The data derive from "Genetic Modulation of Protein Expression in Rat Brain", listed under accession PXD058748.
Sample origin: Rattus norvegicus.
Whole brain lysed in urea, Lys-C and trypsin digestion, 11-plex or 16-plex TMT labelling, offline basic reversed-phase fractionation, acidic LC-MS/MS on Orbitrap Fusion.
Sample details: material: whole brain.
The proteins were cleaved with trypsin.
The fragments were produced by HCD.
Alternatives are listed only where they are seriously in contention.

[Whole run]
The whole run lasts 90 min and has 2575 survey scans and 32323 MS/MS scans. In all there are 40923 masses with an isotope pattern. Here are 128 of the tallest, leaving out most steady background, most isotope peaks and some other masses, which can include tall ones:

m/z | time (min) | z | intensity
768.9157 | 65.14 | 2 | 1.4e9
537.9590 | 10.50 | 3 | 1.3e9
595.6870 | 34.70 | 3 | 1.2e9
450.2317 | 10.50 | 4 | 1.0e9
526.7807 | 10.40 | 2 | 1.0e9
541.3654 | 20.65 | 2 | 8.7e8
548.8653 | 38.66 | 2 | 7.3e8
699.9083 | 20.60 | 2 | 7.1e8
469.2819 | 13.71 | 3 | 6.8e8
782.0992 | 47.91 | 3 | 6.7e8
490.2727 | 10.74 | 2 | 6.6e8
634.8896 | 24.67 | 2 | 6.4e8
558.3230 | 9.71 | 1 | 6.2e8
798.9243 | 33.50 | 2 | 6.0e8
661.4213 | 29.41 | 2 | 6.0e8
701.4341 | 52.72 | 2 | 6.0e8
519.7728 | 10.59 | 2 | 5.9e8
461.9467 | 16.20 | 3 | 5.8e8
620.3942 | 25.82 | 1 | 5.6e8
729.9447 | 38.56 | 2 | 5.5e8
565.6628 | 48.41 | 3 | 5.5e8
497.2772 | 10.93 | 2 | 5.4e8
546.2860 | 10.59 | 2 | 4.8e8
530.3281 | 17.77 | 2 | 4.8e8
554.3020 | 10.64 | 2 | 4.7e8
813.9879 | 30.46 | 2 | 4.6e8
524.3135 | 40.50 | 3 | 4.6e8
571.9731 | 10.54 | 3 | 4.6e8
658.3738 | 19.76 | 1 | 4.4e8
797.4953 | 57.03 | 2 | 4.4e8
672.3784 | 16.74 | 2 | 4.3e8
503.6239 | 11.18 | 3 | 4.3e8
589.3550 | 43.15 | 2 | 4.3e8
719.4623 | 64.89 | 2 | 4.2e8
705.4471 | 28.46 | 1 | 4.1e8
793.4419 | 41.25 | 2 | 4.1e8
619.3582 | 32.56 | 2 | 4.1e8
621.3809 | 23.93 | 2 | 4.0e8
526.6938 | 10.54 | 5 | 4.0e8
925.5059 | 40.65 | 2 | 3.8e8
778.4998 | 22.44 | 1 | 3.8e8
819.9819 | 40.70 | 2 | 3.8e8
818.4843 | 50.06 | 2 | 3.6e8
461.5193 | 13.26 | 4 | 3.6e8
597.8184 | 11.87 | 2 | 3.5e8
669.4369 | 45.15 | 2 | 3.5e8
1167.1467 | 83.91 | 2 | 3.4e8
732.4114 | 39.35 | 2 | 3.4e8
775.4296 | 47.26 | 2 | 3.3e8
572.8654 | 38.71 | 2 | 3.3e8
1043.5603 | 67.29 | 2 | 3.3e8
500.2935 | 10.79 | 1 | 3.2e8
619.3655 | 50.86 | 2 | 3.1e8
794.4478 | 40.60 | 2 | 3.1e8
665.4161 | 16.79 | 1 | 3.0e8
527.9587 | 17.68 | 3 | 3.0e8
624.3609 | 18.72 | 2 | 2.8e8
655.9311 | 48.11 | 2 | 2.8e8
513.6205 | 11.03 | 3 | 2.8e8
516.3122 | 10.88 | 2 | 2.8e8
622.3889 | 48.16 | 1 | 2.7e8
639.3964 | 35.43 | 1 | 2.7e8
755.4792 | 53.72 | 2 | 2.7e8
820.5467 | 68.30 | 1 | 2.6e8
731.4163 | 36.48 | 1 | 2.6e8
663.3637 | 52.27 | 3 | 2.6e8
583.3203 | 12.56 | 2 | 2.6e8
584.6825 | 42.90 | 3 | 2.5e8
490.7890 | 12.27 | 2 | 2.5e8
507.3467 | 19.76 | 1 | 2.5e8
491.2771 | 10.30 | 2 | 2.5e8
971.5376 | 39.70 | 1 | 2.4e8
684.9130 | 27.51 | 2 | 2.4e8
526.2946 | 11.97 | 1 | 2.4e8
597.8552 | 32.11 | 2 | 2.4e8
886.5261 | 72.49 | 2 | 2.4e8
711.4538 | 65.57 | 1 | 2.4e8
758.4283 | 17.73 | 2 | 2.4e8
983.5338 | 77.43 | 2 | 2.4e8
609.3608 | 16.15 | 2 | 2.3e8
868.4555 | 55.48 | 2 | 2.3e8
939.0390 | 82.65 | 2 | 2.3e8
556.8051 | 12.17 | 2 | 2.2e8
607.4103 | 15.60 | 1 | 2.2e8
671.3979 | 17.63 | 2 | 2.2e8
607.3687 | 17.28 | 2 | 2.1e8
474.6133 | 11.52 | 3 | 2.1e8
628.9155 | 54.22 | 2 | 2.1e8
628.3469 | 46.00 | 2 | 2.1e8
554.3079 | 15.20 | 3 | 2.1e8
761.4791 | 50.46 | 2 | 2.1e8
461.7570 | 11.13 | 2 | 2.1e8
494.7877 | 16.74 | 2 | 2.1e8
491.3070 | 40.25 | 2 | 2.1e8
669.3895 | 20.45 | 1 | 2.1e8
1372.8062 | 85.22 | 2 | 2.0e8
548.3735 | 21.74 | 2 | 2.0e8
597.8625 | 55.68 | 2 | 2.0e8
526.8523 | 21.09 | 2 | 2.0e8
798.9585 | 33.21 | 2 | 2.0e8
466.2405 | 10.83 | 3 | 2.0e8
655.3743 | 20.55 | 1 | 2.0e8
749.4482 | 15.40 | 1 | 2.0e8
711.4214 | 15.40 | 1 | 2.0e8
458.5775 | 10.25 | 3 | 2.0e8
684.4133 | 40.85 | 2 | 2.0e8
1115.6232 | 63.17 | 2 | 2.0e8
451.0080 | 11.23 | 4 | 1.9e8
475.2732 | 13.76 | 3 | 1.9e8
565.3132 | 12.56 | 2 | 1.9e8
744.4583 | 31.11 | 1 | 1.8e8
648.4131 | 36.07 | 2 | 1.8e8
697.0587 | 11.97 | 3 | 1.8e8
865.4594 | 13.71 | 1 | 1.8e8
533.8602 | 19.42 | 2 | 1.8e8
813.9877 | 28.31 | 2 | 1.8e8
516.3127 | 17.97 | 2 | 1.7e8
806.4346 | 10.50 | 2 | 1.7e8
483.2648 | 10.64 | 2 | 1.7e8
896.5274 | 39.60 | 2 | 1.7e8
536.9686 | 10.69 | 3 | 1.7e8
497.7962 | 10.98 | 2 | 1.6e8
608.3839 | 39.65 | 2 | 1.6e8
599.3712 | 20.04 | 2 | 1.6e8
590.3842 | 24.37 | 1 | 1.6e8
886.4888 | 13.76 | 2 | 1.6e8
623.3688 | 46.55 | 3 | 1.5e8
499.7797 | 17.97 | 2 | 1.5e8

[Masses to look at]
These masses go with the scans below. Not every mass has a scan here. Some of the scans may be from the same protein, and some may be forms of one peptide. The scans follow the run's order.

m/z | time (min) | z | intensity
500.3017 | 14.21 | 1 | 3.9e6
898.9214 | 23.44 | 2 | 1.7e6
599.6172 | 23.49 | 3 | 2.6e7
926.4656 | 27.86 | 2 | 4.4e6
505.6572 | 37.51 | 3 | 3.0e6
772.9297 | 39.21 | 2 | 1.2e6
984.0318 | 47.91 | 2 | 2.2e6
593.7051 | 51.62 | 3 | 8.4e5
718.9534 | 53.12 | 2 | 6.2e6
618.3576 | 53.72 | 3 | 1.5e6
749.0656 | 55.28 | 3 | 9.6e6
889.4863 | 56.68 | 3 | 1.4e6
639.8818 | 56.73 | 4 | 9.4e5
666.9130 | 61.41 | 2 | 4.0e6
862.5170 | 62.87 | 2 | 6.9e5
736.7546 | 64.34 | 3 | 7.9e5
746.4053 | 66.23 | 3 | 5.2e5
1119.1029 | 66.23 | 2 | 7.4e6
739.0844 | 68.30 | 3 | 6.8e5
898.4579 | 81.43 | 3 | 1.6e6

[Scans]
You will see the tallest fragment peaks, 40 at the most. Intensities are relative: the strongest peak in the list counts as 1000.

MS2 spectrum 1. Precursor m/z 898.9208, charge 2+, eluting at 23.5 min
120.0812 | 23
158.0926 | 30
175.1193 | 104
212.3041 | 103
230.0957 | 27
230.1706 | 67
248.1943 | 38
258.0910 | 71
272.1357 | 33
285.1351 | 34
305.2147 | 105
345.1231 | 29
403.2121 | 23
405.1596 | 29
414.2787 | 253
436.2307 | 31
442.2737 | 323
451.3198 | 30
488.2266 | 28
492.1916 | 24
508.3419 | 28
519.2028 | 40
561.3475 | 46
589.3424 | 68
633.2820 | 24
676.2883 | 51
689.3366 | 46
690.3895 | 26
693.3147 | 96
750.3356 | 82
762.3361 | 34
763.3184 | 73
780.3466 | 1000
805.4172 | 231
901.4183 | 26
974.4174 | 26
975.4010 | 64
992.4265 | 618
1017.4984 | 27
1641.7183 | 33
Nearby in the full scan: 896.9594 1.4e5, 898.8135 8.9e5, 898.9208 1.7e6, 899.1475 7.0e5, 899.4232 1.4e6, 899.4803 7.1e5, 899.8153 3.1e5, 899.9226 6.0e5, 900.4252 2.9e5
Putative peptide: [TMTpro]-HFTDPDSPC[Carbamidomethyl]FNR [firm, 99%]
Fragment annotation: 120.0812: Imm-F | 158.0926: y1-NH3 | 175.1193: y1 | 230.0957: internal PC[Carbamidomethyl]-CO | 258.0910: internal PC[Carbamidomethyl] | 272.1357: y2-NH3 | 305.2147: tag ion | 345.1231: internal SPC[Carbamidomethyl] | 405.1596: internal PC[Carbamidomethyl]F | 414.2787: a1 | 436.2307: y3 | 442.2737: b1 | 492.1916: internal SPC[Carbamidomethyl]F | 519.2028: internal PC[Carbamidomethyl]FN | 561.3475: a2 | 589.3424: b2 | 676.2883: y5-NH3 | 690.3895: b3 | 693.3147: y5 | 762.3361: y6-H2O | 763.3184: y6-NH3 | 780.3466: y6 | 805.4172: b4 | 974.4174: y8-H2O | 975.4010: y8-NH3 | 992.4265: y8 | 1017.4984: b6

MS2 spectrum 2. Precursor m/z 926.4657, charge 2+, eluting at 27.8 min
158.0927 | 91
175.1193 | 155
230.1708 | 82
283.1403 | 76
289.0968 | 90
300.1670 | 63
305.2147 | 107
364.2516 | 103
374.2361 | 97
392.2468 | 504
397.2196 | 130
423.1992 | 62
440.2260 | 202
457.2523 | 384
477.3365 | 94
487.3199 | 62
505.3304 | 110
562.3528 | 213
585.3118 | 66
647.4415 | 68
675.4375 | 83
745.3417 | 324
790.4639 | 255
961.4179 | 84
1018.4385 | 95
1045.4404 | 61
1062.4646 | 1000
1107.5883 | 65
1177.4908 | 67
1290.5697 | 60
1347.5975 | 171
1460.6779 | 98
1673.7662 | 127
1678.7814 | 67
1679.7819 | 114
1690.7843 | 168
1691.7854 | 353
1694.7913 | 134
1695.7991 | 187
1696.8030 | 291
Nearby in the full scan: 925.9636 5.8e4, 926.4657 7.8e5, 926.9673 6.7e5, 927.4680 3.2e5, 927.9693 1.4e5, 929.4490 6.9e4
Putative peptide: [TMTpro]-SIGLDTSEC[Carbamidomethyl]QPAGGR [firm, 99%]
Fragment annotation: 158.0927: y1-NH3 | 175.1193: y1 | 283.1403: internal PAGG | 289.0968: internal C[Carbamidomethyl]Q | 305.2147: tag ion | 364.2516: a1 | 392.2468: b1 | 440.2260: y5-NH3 | 457.2523: y5 | 477.3365: a2 | 487.3199: b2-H2O | 505.3304: b2 | 562.3528: b3 | 585.3118: y6 | 647.4415: a4 | 675.4375: b4 | 745.3417: y7 | 790.4639: b5 | 961.4179: y9 | 1045.4404: y10-NH3 | 1062.4646: y10 | 1107.5883: b8 | 1177.4908: y11 | 1290.5697: y12 | 1347.5975: y13 | 1460.6779: y14

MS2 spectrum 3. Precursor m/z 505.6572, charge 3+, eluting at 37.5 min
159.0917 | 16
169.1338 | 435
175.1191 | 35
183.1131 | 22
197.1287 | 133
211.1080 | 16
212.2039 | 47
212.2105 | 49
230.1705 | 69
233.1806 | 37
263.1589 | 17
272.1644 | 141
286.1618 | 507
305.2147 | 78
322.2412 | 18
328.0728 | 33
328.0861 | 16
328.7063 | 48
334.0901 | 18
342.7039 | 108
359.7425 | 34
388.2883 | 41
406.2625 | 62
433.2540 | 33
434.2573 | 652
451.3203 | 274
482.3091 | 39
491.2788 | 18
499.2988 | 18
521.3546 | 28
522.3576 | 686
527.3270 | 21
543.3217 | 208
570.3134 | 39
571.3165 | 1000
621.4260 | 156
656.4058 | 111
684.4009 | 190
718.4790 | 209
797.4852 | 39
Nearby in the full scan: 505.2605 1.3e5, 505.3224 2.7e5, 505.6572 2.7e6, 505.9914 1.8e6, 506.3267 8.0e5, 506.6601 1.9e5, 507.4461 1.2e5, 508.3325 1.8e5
Putative peptide: [TMTpro]-EHLLPVAK[TMTpro] [firm, 99%]
Fragment annotation: 169.1338: internal PV-CO | 197.1287: internal PV | 286.1618: b2++ | 305.2147: tag ion | 342.7039: b3++ | 359.7425: y4++ | 406.2625: a1 | 434.2573: b1 | 451.3203: y1 | 522.3576: y2 | 543.3217: a2 | 571.3165: b2 | 621.4260: y3 | 656.4058: a3 | 684.4009: b3 | 718.4790: y4 | 797.4852: b4

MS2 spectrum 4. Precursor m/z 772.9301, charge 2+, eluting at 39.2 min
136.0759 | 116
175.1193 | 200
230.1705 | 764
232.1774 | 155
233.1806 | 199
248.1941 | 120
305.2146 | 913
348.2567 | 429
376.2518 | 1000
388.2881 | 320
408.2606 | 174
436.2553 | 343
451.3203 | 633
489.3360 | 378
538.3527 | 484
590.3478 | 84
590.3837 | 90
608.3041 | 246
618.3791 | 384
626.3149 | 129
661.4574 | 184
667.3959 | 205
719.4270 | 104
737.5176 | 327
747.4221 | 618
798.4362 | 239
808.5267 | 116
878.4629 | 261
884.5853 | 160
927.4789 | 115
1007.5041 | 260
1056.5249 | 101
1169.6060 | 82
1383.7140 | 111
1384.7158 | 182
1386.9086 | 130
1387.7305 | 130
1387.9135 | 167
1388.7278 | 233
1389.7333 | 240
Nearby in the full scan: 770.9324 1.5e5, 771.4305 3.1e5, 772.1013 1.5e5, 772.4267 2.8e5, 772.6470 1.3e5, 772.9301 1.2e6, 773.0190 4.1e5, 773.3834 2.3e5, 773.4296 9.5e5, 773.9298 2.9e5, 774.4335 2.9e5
Putative peptide: [TMTpro]-ALEEMESK[TMTpro] [firm, 99%]
Fragment annotation: 305.2146: tag ion | 348.2567: a1 | 376.2518: b1 | 451.3203: y1 | 489.3360: b2 | 538.3527: y2 | 590.3837: a3 | 618.3791: b3 | 667.3959: y3 | 719.4270: a4 | 747.4221: b4 | 798.4362: y4 | 878.4629: b5 | 927.4789: y5 | 1007.5041: b6 | 1056.5249: y6 | 1169.6060: y7

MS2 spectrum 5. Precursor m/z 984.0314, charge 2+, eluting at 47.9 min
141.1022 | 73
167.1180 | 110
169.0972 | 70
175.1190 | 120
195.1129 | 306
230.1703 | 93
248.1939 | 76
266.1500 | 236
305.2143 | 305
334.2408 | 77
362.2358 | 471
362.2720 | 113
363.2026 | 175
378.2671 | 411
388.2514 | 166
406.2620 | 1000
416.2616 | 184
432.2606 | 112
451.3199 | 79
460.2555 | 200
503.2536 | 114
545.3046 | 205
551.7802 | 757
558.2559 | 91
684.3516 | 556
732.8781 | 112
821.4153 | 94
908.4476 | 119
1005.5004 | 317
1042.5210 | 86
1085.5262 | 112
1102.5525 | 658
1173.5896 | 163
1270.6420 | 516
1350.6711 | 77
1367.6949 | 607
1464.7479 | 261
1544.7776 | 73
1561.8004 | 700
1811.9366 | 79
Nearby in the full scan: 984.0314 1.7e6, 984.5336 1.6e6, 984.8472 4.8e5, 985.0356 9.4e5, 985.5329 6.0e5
Putative peptide: [TMTpro]-TPPPPAPPSFEEQLR [firm, 99%]
Fragment annotation: 141.1022: internal PA-CO | 167.1180: internal PP-CO | 169.0972: internal PA | 175.1190: y1 | 195.1129: internal PP | 266.1500: internal PPA | 305.2143: tag ion | 363.2026: internal PPPA | 378.2671: a1 | 406.2620: b1 | 416.2616: y3 | 460.2555: internal PPPPA | 503.2536: y8++ | 545.3046: y4 | 551.7802: y9++ | 558.2559: internal PPSFE | 684.3516: y12++ | 732.8781: y13++ | 821.4153: y6 | 908.4476: y7 | 1005.5004: y8 | 1085.5262: y9-NH3 | 1102.5525: y9 | 1173.5896: y10 | 1270.6420: y11 | 1350.6711: y12-NH3 | 1367.6949: y12 | 1464.7479: y13 | 1544.7776: y14-NH3 | 1561.8004: y14

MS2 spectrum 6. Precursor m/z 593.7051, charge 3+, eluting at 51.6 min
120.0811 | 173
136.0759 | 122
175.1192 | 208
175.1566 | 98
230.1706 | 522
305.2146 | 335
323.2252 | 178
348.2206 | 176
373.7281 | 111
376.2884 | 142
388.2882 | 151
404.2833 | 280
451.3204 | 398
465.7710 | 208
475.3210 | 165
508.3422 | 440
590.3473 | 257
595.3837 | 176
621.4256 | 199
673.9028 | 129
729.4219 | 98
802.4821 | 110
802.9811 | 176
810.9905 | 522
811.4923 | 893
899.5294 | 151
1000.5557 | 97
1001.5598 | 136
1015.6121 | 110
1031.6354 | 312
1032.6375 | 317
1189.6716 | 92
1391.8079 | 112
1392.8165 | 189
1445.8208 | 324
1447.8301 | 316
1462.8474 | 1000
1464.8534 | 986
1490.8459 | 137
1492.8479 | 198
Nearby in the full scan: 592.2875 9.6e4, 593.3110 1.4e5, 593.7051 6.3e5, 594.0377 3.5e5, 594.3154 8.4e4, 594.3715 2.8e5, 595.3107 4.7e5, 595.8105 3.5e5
Putative peptide: [TMTpro]-VADRLGLELGK[TMTpro] [firm, 99%]
Fragment annotation: 305.2146: tag ion | 373.7281: b4++ | 376.2884: a1 | 404.2833: b1 | 451.3204: y1 | 475.3210: b2 | 508.3422: y2 | 590.3473: b3 | 595.3837: y8++ | 621.4256: y3 | 729.4219: b4-NH3 | 899.5294: b6-NH3

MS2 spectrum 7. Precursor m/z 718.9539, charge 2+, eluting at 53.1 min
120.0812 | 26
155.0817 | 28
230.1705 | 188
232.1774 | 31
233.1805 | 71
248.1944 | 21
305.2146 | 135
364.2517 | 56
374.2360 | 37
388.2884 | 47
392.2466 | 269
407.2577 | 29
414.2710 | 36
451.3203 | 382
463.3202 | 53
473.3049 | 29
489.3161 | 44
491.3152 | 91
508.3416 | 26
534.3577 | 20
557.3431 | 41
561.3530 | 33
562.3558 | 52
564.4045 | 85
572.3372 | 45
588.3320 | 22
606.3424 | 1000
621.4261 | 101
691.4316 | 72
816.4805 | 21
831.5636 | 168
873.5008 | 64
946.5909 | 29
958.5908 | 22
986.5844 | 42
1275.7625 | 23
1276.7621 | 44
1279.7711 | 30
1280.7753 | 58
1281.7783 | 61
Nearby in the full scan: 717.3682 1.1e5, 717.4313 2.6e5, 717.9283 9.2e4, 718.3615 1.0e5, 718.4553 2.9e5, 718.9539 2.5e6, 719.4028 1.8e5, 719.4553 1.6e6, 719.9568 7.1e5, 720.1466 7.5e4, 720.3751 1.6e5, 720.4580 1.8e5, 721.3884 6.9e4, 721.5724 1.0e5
Putative peptide: [TMTpro]-SVDLPGLK[TMTpro] [good, 95%]
Fragment annotation: 155.0817: internal PG | 305.2146: tag ion | 364.2517: a1 | 392.2466: b1 | 451.3203: y1 | 463.3202: a2 | 473.3049: b2-H2O | 491.3152: b2 | 564.4045: y2 | 588.3320: b3-H2O | 606.3424: b3 | 621.4261: y3 | 816.4805: b5 | 831.5636: y5 | 873.5008: b6 | 946.5909: y6 | 958.5908: a7 | 986.5844: b7

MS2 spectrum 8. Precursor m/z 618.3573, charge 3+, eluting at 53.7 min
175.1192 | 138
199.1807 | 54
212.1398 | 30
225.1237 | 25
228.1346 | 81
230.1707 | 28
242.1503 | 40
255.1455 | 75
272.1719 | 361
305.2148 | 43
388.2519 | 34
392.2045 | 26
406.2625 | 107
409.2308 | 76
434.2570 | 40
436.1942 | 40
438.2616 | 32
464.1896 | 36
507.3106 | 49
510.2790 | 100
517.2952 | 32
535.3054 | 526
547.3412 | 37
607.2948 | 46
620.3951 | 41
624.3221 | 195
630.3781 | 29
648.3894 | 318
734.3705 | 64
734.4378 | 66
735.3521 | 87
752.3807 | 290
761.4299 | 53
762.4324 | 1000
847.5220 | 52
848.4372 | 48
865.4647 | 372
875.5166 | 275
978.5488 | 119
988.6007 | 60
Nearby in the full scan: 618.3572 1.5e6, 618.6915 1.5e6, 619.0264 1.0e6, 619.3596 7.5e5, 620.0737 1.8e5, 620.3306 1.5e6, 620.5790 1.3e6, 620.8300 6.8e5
Putative peptide: [TMTpro]-TELNLLLQNTHPR [firm, 99%]
Fragment annotation: 175.1192: y1 | 228.1346: internal LN | 242.1503: internal LQ | 255.1455: y2-NH3 | 272.1719: y2 | 305.2148: tag ion | 392.2045: y3-NH3 | 406.2625: b1 | 409.2308: y3 | 507.3106: a2 | 510.2790: y4 | 517.2952: b2-H2O | 535.3054: b2 | 607.2948: y5-NH3 | 620.3951: a3 | 624.3221: y5 | 630.3781: b3-H2O | 648.3894: b3 | 734.3705: y6-H2O | 734.4378: a4 | 735.3521: y6-NH3 | 752.3807: y6 | 762.4324: b4 | 847.5220: a5 | 848.4372: y7-NH3 | 865.4647: y7 | 875.5166: b5 | 978.5488: y8 | 988.6007: b6

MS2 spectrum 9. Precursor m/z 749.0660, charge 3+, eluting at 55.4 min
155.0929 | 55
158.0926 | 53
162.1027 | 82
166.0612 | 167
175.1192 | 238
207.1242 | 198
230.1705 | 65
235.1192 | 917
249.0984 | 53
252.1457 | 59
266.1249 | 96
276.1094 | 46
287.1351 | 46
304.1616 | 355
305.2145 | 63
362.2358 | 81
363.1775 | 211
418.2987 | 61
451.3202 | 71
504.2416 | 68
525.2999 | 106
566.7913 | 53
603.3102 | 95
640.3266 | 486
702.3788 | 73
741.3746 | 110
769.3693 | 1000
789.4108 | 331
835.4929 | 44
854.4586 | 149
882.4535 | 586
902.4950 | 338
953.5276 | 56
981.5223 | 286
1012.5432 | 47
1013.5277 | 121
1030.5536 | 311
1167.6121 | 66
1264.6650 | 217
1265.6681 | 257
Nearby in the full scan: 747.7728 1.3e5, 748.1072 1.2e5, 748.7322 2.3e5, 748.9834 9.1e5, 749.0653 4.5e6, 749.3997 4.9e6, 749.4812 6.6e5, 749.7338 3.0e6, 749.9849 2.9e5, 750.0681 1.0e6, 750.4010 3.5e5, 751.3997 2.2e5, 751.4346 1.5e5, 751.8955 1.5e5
Putative peptide: [TMTpro]-GYDELVPHQISVVAEER [firm, 99%]
Fragment annotation: 158.0926: y1-NH3 | 175.1192: y1 | 207.1242: internal PH-CO | 235.1192: internal PH | 266.1249: internal HQ | 287.1351: y2-NH3 | 304.1616: y2 | 305.2145: tag ion | 362.2358: b1 | 363.1775: internal PHQ | 504.2416: y4 | 525.2999: b2 | 603.3102: y5 | 640.3266: b3 | 702.3788: y6 | 741.3746: a4 | 769.3693: b4 | 789.4108: y7 | 854.4586: a5 | 882.4535: b5 | 902.4950: y8 | 953.5276: a6 | 981.5223: b6 | 1012.5432: y9-H2O | 1013.5277: y9-NH3 | 1030.5536: y9 | 1167.6121: y10 | 1264.6650: y11 | 1265.6681: y11 isotope

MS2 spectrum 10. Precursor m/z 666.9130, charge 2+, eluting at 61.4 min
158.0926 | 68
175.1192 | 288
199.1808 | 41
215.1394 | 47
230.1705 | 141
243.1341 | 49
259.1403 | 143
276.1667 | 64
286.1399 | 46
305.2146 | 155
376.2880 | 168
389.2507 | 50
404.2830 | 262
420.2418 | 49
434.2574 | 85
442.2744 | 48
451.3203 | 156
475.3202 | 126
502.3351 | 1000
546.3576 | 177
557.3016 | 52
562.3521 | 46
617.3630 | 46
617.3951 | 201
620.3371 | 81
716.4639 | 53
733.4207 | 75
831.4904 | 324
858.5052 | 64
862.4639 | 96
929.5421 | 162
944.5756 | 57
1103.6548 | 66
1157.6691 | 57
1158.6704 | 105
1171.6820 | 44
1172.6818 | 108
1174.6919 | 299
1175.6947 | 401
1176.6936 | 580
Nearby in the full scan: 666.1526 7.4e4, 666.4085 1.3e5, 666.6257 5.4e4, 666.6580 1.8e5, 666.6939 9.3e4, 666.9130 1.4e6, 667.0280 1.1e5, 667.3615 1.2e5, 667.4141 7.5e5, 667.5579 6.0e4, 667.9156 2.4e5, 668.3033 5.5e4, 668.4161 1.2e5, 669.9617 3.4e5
Putative peptide: [TMTpro]-VAAAVDLITR [firm, 99%]
Fragment annotation: 158.0926: y1-NH3 | 175.1192: y1 | 215.1394: internal IT | 259.1403: y2-NH3 | 276.1667: y2 | 286.1399: internal AVD | 305.2146: tag ion | 376.2880: a1 | 389.2507: y3 | 404.2830: b1 | 475.3202: b2 | 502.3351: y4 | 546.3576: b3 | 617.3630: y5 | 617.3951: b4 | 716.4639: b5 | 831.4904: b6 | 858.5052: y8 | 929.5421: y9 | 944.5756: b7

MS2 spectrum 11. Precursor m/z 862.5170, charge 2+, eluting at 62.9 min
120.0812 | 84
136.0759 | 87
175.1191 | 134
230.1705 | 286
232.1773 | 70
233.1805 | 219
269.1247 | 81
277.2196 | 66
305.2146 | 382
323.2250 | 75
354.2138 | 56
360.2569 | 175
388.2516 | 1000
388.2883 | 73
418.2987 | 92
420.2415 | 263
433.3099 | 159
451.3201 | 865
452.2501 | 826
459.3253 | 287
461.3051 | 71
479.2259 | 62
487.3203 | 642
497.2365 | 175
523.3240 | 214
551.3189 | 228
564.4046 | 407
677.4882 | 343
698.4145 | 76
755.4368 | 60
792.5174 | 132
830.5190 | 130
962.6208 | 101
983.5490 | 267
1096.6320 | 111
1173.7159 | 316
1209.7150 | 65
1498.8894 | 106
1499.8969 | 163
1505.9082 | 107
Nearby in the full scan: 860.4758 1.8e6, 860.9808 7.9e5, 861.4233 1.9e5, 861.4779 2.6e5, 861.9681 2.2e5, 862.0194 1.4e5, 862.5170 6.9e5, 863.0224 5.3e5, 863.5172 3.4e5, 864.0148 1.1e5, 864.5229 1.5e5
Putative peptide: [TMTpro]-M[Oxidation]VPNGLDILK[TMTpro] [firm, 99%]
Fragment annotation: 269.1247: internal PNG | 305.2146: tag ion | 433.3099: y1-H2O | 451.3201: y1 | 452.2501: b1 | 487.3203: b2-CH4SO | 497.2365: internal PNGLD | 523.3240: a2 | 551.3189: b2 | 564.4046: y2 | 677.4882: y3 | 698.4145: b4-CH4SO | 755.4368: b5-CH4SO | 792.5174: y4 | 830.5190: p-CH4SO++ | 962.6208: y6 | 983.5490: b7-CH4SO | 1096.6320: b8-CH4SO | 1173.7159: y8 | 1209.7150: b9-CH4SO

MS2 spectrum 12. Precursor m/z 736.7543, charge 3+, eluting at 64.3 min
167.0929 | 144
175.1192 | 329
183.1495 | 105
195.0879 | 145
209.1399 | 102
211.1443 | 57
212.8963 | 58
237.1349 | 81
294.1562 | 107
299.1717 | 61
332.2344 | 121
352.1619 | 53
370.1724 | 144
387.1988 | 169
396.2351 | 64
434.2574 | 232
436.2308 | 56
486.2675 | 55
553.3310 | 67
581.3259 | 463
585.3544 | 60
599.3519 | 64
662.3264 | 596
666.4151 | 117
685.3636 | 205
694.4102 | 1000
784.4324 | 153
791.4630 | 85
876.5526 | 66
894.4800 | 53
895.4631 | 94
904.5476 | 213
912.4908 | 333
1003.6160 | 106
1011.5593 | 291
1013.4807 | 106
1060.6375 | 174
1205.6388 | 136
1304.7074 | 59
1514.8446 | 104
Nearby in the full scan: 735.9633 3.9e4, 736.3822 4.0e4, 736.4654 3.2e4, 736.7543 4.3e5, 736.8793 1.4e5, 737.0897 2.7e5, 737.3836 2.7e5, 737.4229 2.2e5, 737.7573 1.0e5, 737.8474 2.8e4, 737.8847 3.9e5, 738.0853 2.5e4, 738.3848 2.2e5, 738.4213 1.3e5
Putative peptide: [TMTpro]-EFLPIVGHVQVAQVPDR [firm, 99%]
Fragment annotation: 167.0929: internal GH-CO | 175.1192: y1 | 183.1495: internal LP-CO | 195.0879: internal GH | 209.1399: internal HV-CO | 211.1443: internal LP | 237.1349: internal HV | 294.1562: internal VGH | 299.1717: internal QVA | 370.1724: y3-NH3 | 387.1988: y3 | 434.2574: b1 | 486.2675: y4 | 553.3310: a2 | 581.3259: b2 | 599.3519: b8++ | 666.4151: a3 | 685.3636: y6 | 694.4102: b3 | 784.4324: y7 | 791.4630: b4 | 876.5526: a5 | 894.4800: y8-H2O | 895.4631: y8-NH3 | 904.5476: b5 | 912.4908: y8 | 1003.6160: b6 | 1011.5593: y9 | 1060.6375: b7 | 1205.6388: y11 | 1304.7074: y12 | 1514.8446: y14

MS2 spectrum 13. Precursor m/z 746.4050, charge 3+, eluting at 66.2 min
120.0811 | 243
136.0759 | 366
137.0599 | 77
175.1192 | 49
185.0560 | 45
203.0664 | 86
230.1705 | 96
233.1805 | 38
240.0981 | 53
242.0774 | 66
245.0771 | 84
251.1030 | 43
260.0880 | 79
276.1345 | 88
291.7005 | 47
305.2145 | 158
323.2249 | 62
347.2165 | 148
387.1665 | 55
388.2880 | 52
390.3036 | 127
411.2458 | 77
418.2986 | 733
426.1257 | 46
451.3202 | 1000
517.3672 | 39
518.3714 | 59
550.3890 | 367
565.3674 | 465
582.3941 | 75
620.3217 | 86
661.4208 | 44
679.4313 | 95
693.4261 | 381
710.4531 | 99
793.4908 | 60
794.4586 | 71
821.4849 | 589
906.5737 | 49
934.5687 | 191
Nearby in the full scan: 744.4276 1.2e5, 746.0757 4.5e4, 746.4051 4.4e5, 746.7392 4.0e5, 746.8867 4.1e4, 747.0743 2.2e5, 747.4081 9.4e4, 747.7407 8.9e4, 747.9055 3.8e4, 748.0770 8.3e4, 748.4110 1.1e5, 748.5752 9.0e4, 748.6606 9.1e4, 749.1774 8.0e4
Putative peptide: [TMTpro]-LFQQIYSDGSDEVK[TMTpro] [firm, 99%]
Fragment annotation: 120.0811: Imm-F | 136.0759: Imm-Y | 185.0560: internal SD-H2O | 203.0664: internal SD | 242.0774: internal SDG-H2O | 245.0771: internal DE | 251.1030: internal YS | 260.0880: internal SDG | 276.1345: internal FQ | 305.2145: tag ion | 390.3036: a1 | 418.2986: b1 | 451.3202: y1 | 550.3890: y2 | 565.3674: b2 | 661.4208: y3-H2O | 679.4313: y3 | 693.4261: b3 | 793.4908: a4 | 794.4586: y4 | 821.4849: b4 | 906.5737: a5 | 934.5687: b5

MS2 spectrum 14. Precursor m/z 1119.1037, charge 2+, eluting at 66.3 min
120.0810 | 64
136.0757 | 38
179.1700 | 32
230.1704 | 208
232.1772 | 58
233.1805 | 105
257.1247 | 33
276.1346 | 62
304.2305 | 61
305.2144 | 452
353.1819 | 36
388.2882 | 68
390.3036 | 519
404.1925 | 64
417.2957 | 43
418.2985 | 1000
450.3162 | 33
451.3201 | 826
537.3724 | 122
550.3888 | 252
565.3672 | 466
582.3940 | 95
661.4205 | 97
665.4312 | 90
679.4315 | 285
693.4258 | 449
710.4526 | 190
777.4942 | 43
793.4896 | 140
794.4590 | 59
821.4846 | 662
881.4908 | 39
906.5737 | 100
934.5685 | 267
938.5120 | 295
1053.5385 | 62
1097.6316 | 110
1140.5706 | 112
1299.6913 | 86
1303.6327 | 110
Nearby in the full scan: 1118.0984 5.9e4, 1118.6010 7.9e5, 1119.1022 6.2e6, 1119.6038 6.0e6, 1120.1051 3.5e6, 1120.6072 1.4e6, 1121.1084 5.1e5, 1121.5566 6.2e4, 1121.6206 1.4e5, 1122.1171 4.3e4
The same neutral mass as scan 13, in a different charge state and at about the same time. The peaks in common include scan 13's b2, b3, b4, b5, y1, y2, y3 and y4.
Putative peptide: [TMTpro]-LFQQIYSDGSDEVK[TMTpro] [firm, 99%]
Fragment annotation: 120.0810: Imm-F | 136.0757: Imm-Y | 257.1247: internal QQ | 276.1346: internal FQ | 305.2144: tag ion | 390.3036: a1 | 404.1925: internal FQQ | 418.2985: b1 | 451.3201: y1 | 537.3724: a2 | 550.3888: y2 | 565.3672: b2 | 661.4205: y3-H2O | 665.4312: a3 | 679.4315: y3 | 693.4258: b3 | 793.4896: a4 | 794.4590: y4 | 821.4846: b4 | 881.4908: y5 | 906.5737: a5 | 934.5685: b5 | 938.5120: y6 | 1053.5385: y7 | 1097.6316: b6 | 1140.5706: y8 | 1299.6913: b8 | 1303.6327: y9

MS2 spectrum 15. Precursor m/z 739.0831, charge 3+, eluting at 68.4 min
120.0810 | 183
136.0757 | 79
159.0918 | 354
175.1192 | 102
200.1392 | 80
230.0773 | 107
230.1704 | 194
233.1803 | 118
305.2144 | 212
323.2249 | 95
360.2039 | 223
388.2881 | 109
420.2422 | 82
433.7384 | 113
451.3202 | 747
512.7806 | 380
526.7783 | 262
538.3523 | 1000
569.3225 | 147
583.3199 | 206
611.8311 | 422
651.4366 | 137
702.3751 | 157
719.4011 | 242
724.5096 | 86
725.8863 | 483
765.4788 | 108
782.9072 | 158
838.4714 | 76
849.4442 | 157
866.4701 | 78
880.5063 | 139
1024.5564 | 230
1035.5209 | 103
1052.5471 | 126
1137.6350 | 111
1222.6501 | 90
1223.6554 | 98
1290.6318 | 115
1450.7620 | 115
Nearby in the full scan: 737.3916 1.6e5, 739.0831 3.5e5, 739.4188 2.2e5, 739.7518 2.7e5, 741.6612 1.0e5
Putative peptide: [TMTpro]-REEFWLGLDNLSK[TMTpro] [firm, 99%]
Fragment annotation: 120.0810: Imm-F | 159.0918: Imm-W | 230.0773: internal DN | 305.2144: tag ion | 360.2039: b3++ | 433.7384: b4++ | 451.3202: y1 | 526.7783: b5++ | 538.3523: y2 | 583.3199: b6++ | 611.8311: b7++ | 651.4366: y3 | 702.3751: b3-NH3 | 719.4011: b3 | 725.8863: b9++ | 765.4788: y4 | 782.9072: b10++ | 838.4714: a4 | 849.4442: b4-NH3 | 866.4701: b4 | 880.5063: y5 | 1024.5564: a5 | 1035.5209: b5-NH3 | 1052.5471: b5 | 1222.6501: b7 | 1223.6554: b7 isotope | 1450.7620: b9

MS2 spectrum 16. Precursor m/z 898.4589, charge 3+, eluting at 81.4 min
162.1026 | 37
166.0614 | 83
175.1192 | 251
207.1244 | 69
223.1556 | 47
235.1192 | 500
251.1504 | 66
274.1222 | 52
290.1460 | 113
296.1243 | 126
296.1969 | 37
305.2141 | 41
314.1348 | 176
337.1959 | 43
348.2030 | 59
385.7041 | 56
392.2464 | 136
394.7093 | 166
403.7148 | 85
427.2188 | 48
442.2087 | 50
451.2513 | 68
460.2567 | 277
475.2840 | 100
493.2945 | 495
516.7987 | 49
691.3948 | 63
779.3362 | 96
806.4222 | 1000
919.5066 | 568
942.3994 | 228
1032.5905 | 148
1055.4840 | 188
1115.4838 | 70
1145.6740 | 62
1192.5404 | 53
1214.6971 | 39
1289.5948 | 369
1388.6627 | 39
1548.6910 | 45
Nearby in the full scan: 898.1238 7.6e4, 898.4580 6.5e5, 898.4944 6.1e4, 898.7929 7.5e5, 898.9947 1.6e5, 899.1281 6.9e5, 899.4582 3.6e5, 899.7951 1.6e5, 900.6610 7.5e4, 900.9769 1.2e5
Putative peptide: [TMTpro]-STPTDLILC[Carbamidomethyl]VPHLYSC[Carbamidomethyl]LEDR [firm, 99%]
Fragment annotation: 175.1192: y1 | 207.1244: internal PH-CO | 223.1556: internal HL-CO | 235.1192: internal PH | 251.1504: internal HL | 274.1222: internal LC[Carbamidomethyl] | 290.1460: y2 | 296.1243: internal PTD-H2O | 305.2141: tag ion | 314.1348: internal PTD | 348.2030: internal PHL | 392.2464: b1 | 427.2188: internal PTDL | 475.2840: b2-H2O | 493.2945: b2 | 691.3948: b4 | 779.3362: y6 | 806.4222: b5 | 919.5066: b6 | 942.3994: y7 | 1032.5905: b7 | 1055.4840: y8 | 1145.6740: b8 | 1192.5404: y9 | 1289.5948: y10 | 1388.6627: y11 | 1548.6910: y12

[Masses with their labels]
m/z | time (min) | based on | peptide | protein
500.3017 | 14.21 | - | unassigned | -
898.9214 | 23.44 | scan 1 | [TMTpro]-HFTDPDSPC[Carbamidomethyl]FNR | Rnf14
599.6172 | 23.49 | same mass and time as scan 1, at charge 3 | [TMTpro]-HFTDPDSPC[Carbamidomethyl]FNR | Rnf14
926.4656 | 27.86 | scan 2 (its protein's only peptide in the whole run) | [TMTpro]-SIGLDTSEC[Carbamidomethyl]QPAGGR | Rftn2 (rests on one peptide)
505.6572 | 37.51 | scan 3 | [TMTpro]-EHLLPVAK[TMTpro] | Mctp1
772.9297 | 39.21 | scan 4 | [TMTpro]-ALEEMESK[TMTpro] | Rnf14
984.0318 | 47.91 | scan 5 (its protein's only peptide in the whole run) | [TMTpro]-TPPPPAPPSFEEQLR | Ankrd13d (rests on one peptide)
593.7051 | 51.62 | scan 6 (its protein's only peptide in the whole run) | [TMTpro]-VADRLGLELGK[TMTpro] | Prps2 (rests on one peptide)
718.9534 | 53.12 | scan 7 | [TMTpro]-SVDLPGLK[TMTpro] | Tnc
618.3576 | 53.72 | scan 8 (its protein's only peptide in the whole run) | [TMTpro]-TELNLLLQNTHPR | Rnf31 (rests on one peptide)
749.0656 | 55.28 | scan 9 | [TMTpro]-GYDELVPHQISVVAEER | Agl
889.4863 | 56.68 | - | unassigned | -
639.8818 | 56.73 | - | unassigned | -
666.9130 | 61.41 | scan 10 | [TMTpro]-VAAAVDLITR | Fasn
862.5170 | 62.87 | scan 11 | [TMTpro]-M[Oxidation]VPNGLDILK[TMTpro] | Agl
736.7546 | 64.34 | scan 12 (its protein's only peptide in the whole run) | [TMTpro]-EFLPIVGHVQVAQVPDR | Hyi (rests on one peptide)
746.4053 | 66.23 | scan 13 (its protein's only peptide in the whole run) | [TMTpro]-LFQQIYSDGSDEVK[TMTpro] | Sugt1 (rests on one peptide)
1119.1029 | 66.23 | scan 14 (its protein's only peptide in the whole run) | [TMTpro]-LFQQIYSDGSDEVK[TMTpro] | Sugt1 (rests on one peptide)
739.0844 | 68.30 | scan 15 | [TMTpro]-REEFWLGLDNLSK[TMTpro] | Tnc
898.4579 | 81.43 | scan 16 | [TMTpro]-STPTDLILC[Carbamidomethyl]VPHLYSC[Carbamidomethyl]LEDR | Ckap5

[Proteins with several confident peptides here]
- Scans 1 and 4: 2 peptides of E3 ubiquitin-protein ligase RNF14 (Rnf14, A6J3G1). These scans cover residues 392-399 and 450-461 of its 479 residues.
- Scans 7 and 15: 2 peptides of Tenascin (Tnc, B2LYI9). These scans cover residues 1219-1226 and 1869-1881 of its 2019 residues.
- Scans 9 and 11: 2 peptides of Glycogen debranching enzyme (Agl, A6HVA9). These scans cover residues 659-675 and 1167-1176 of its 1532 residues.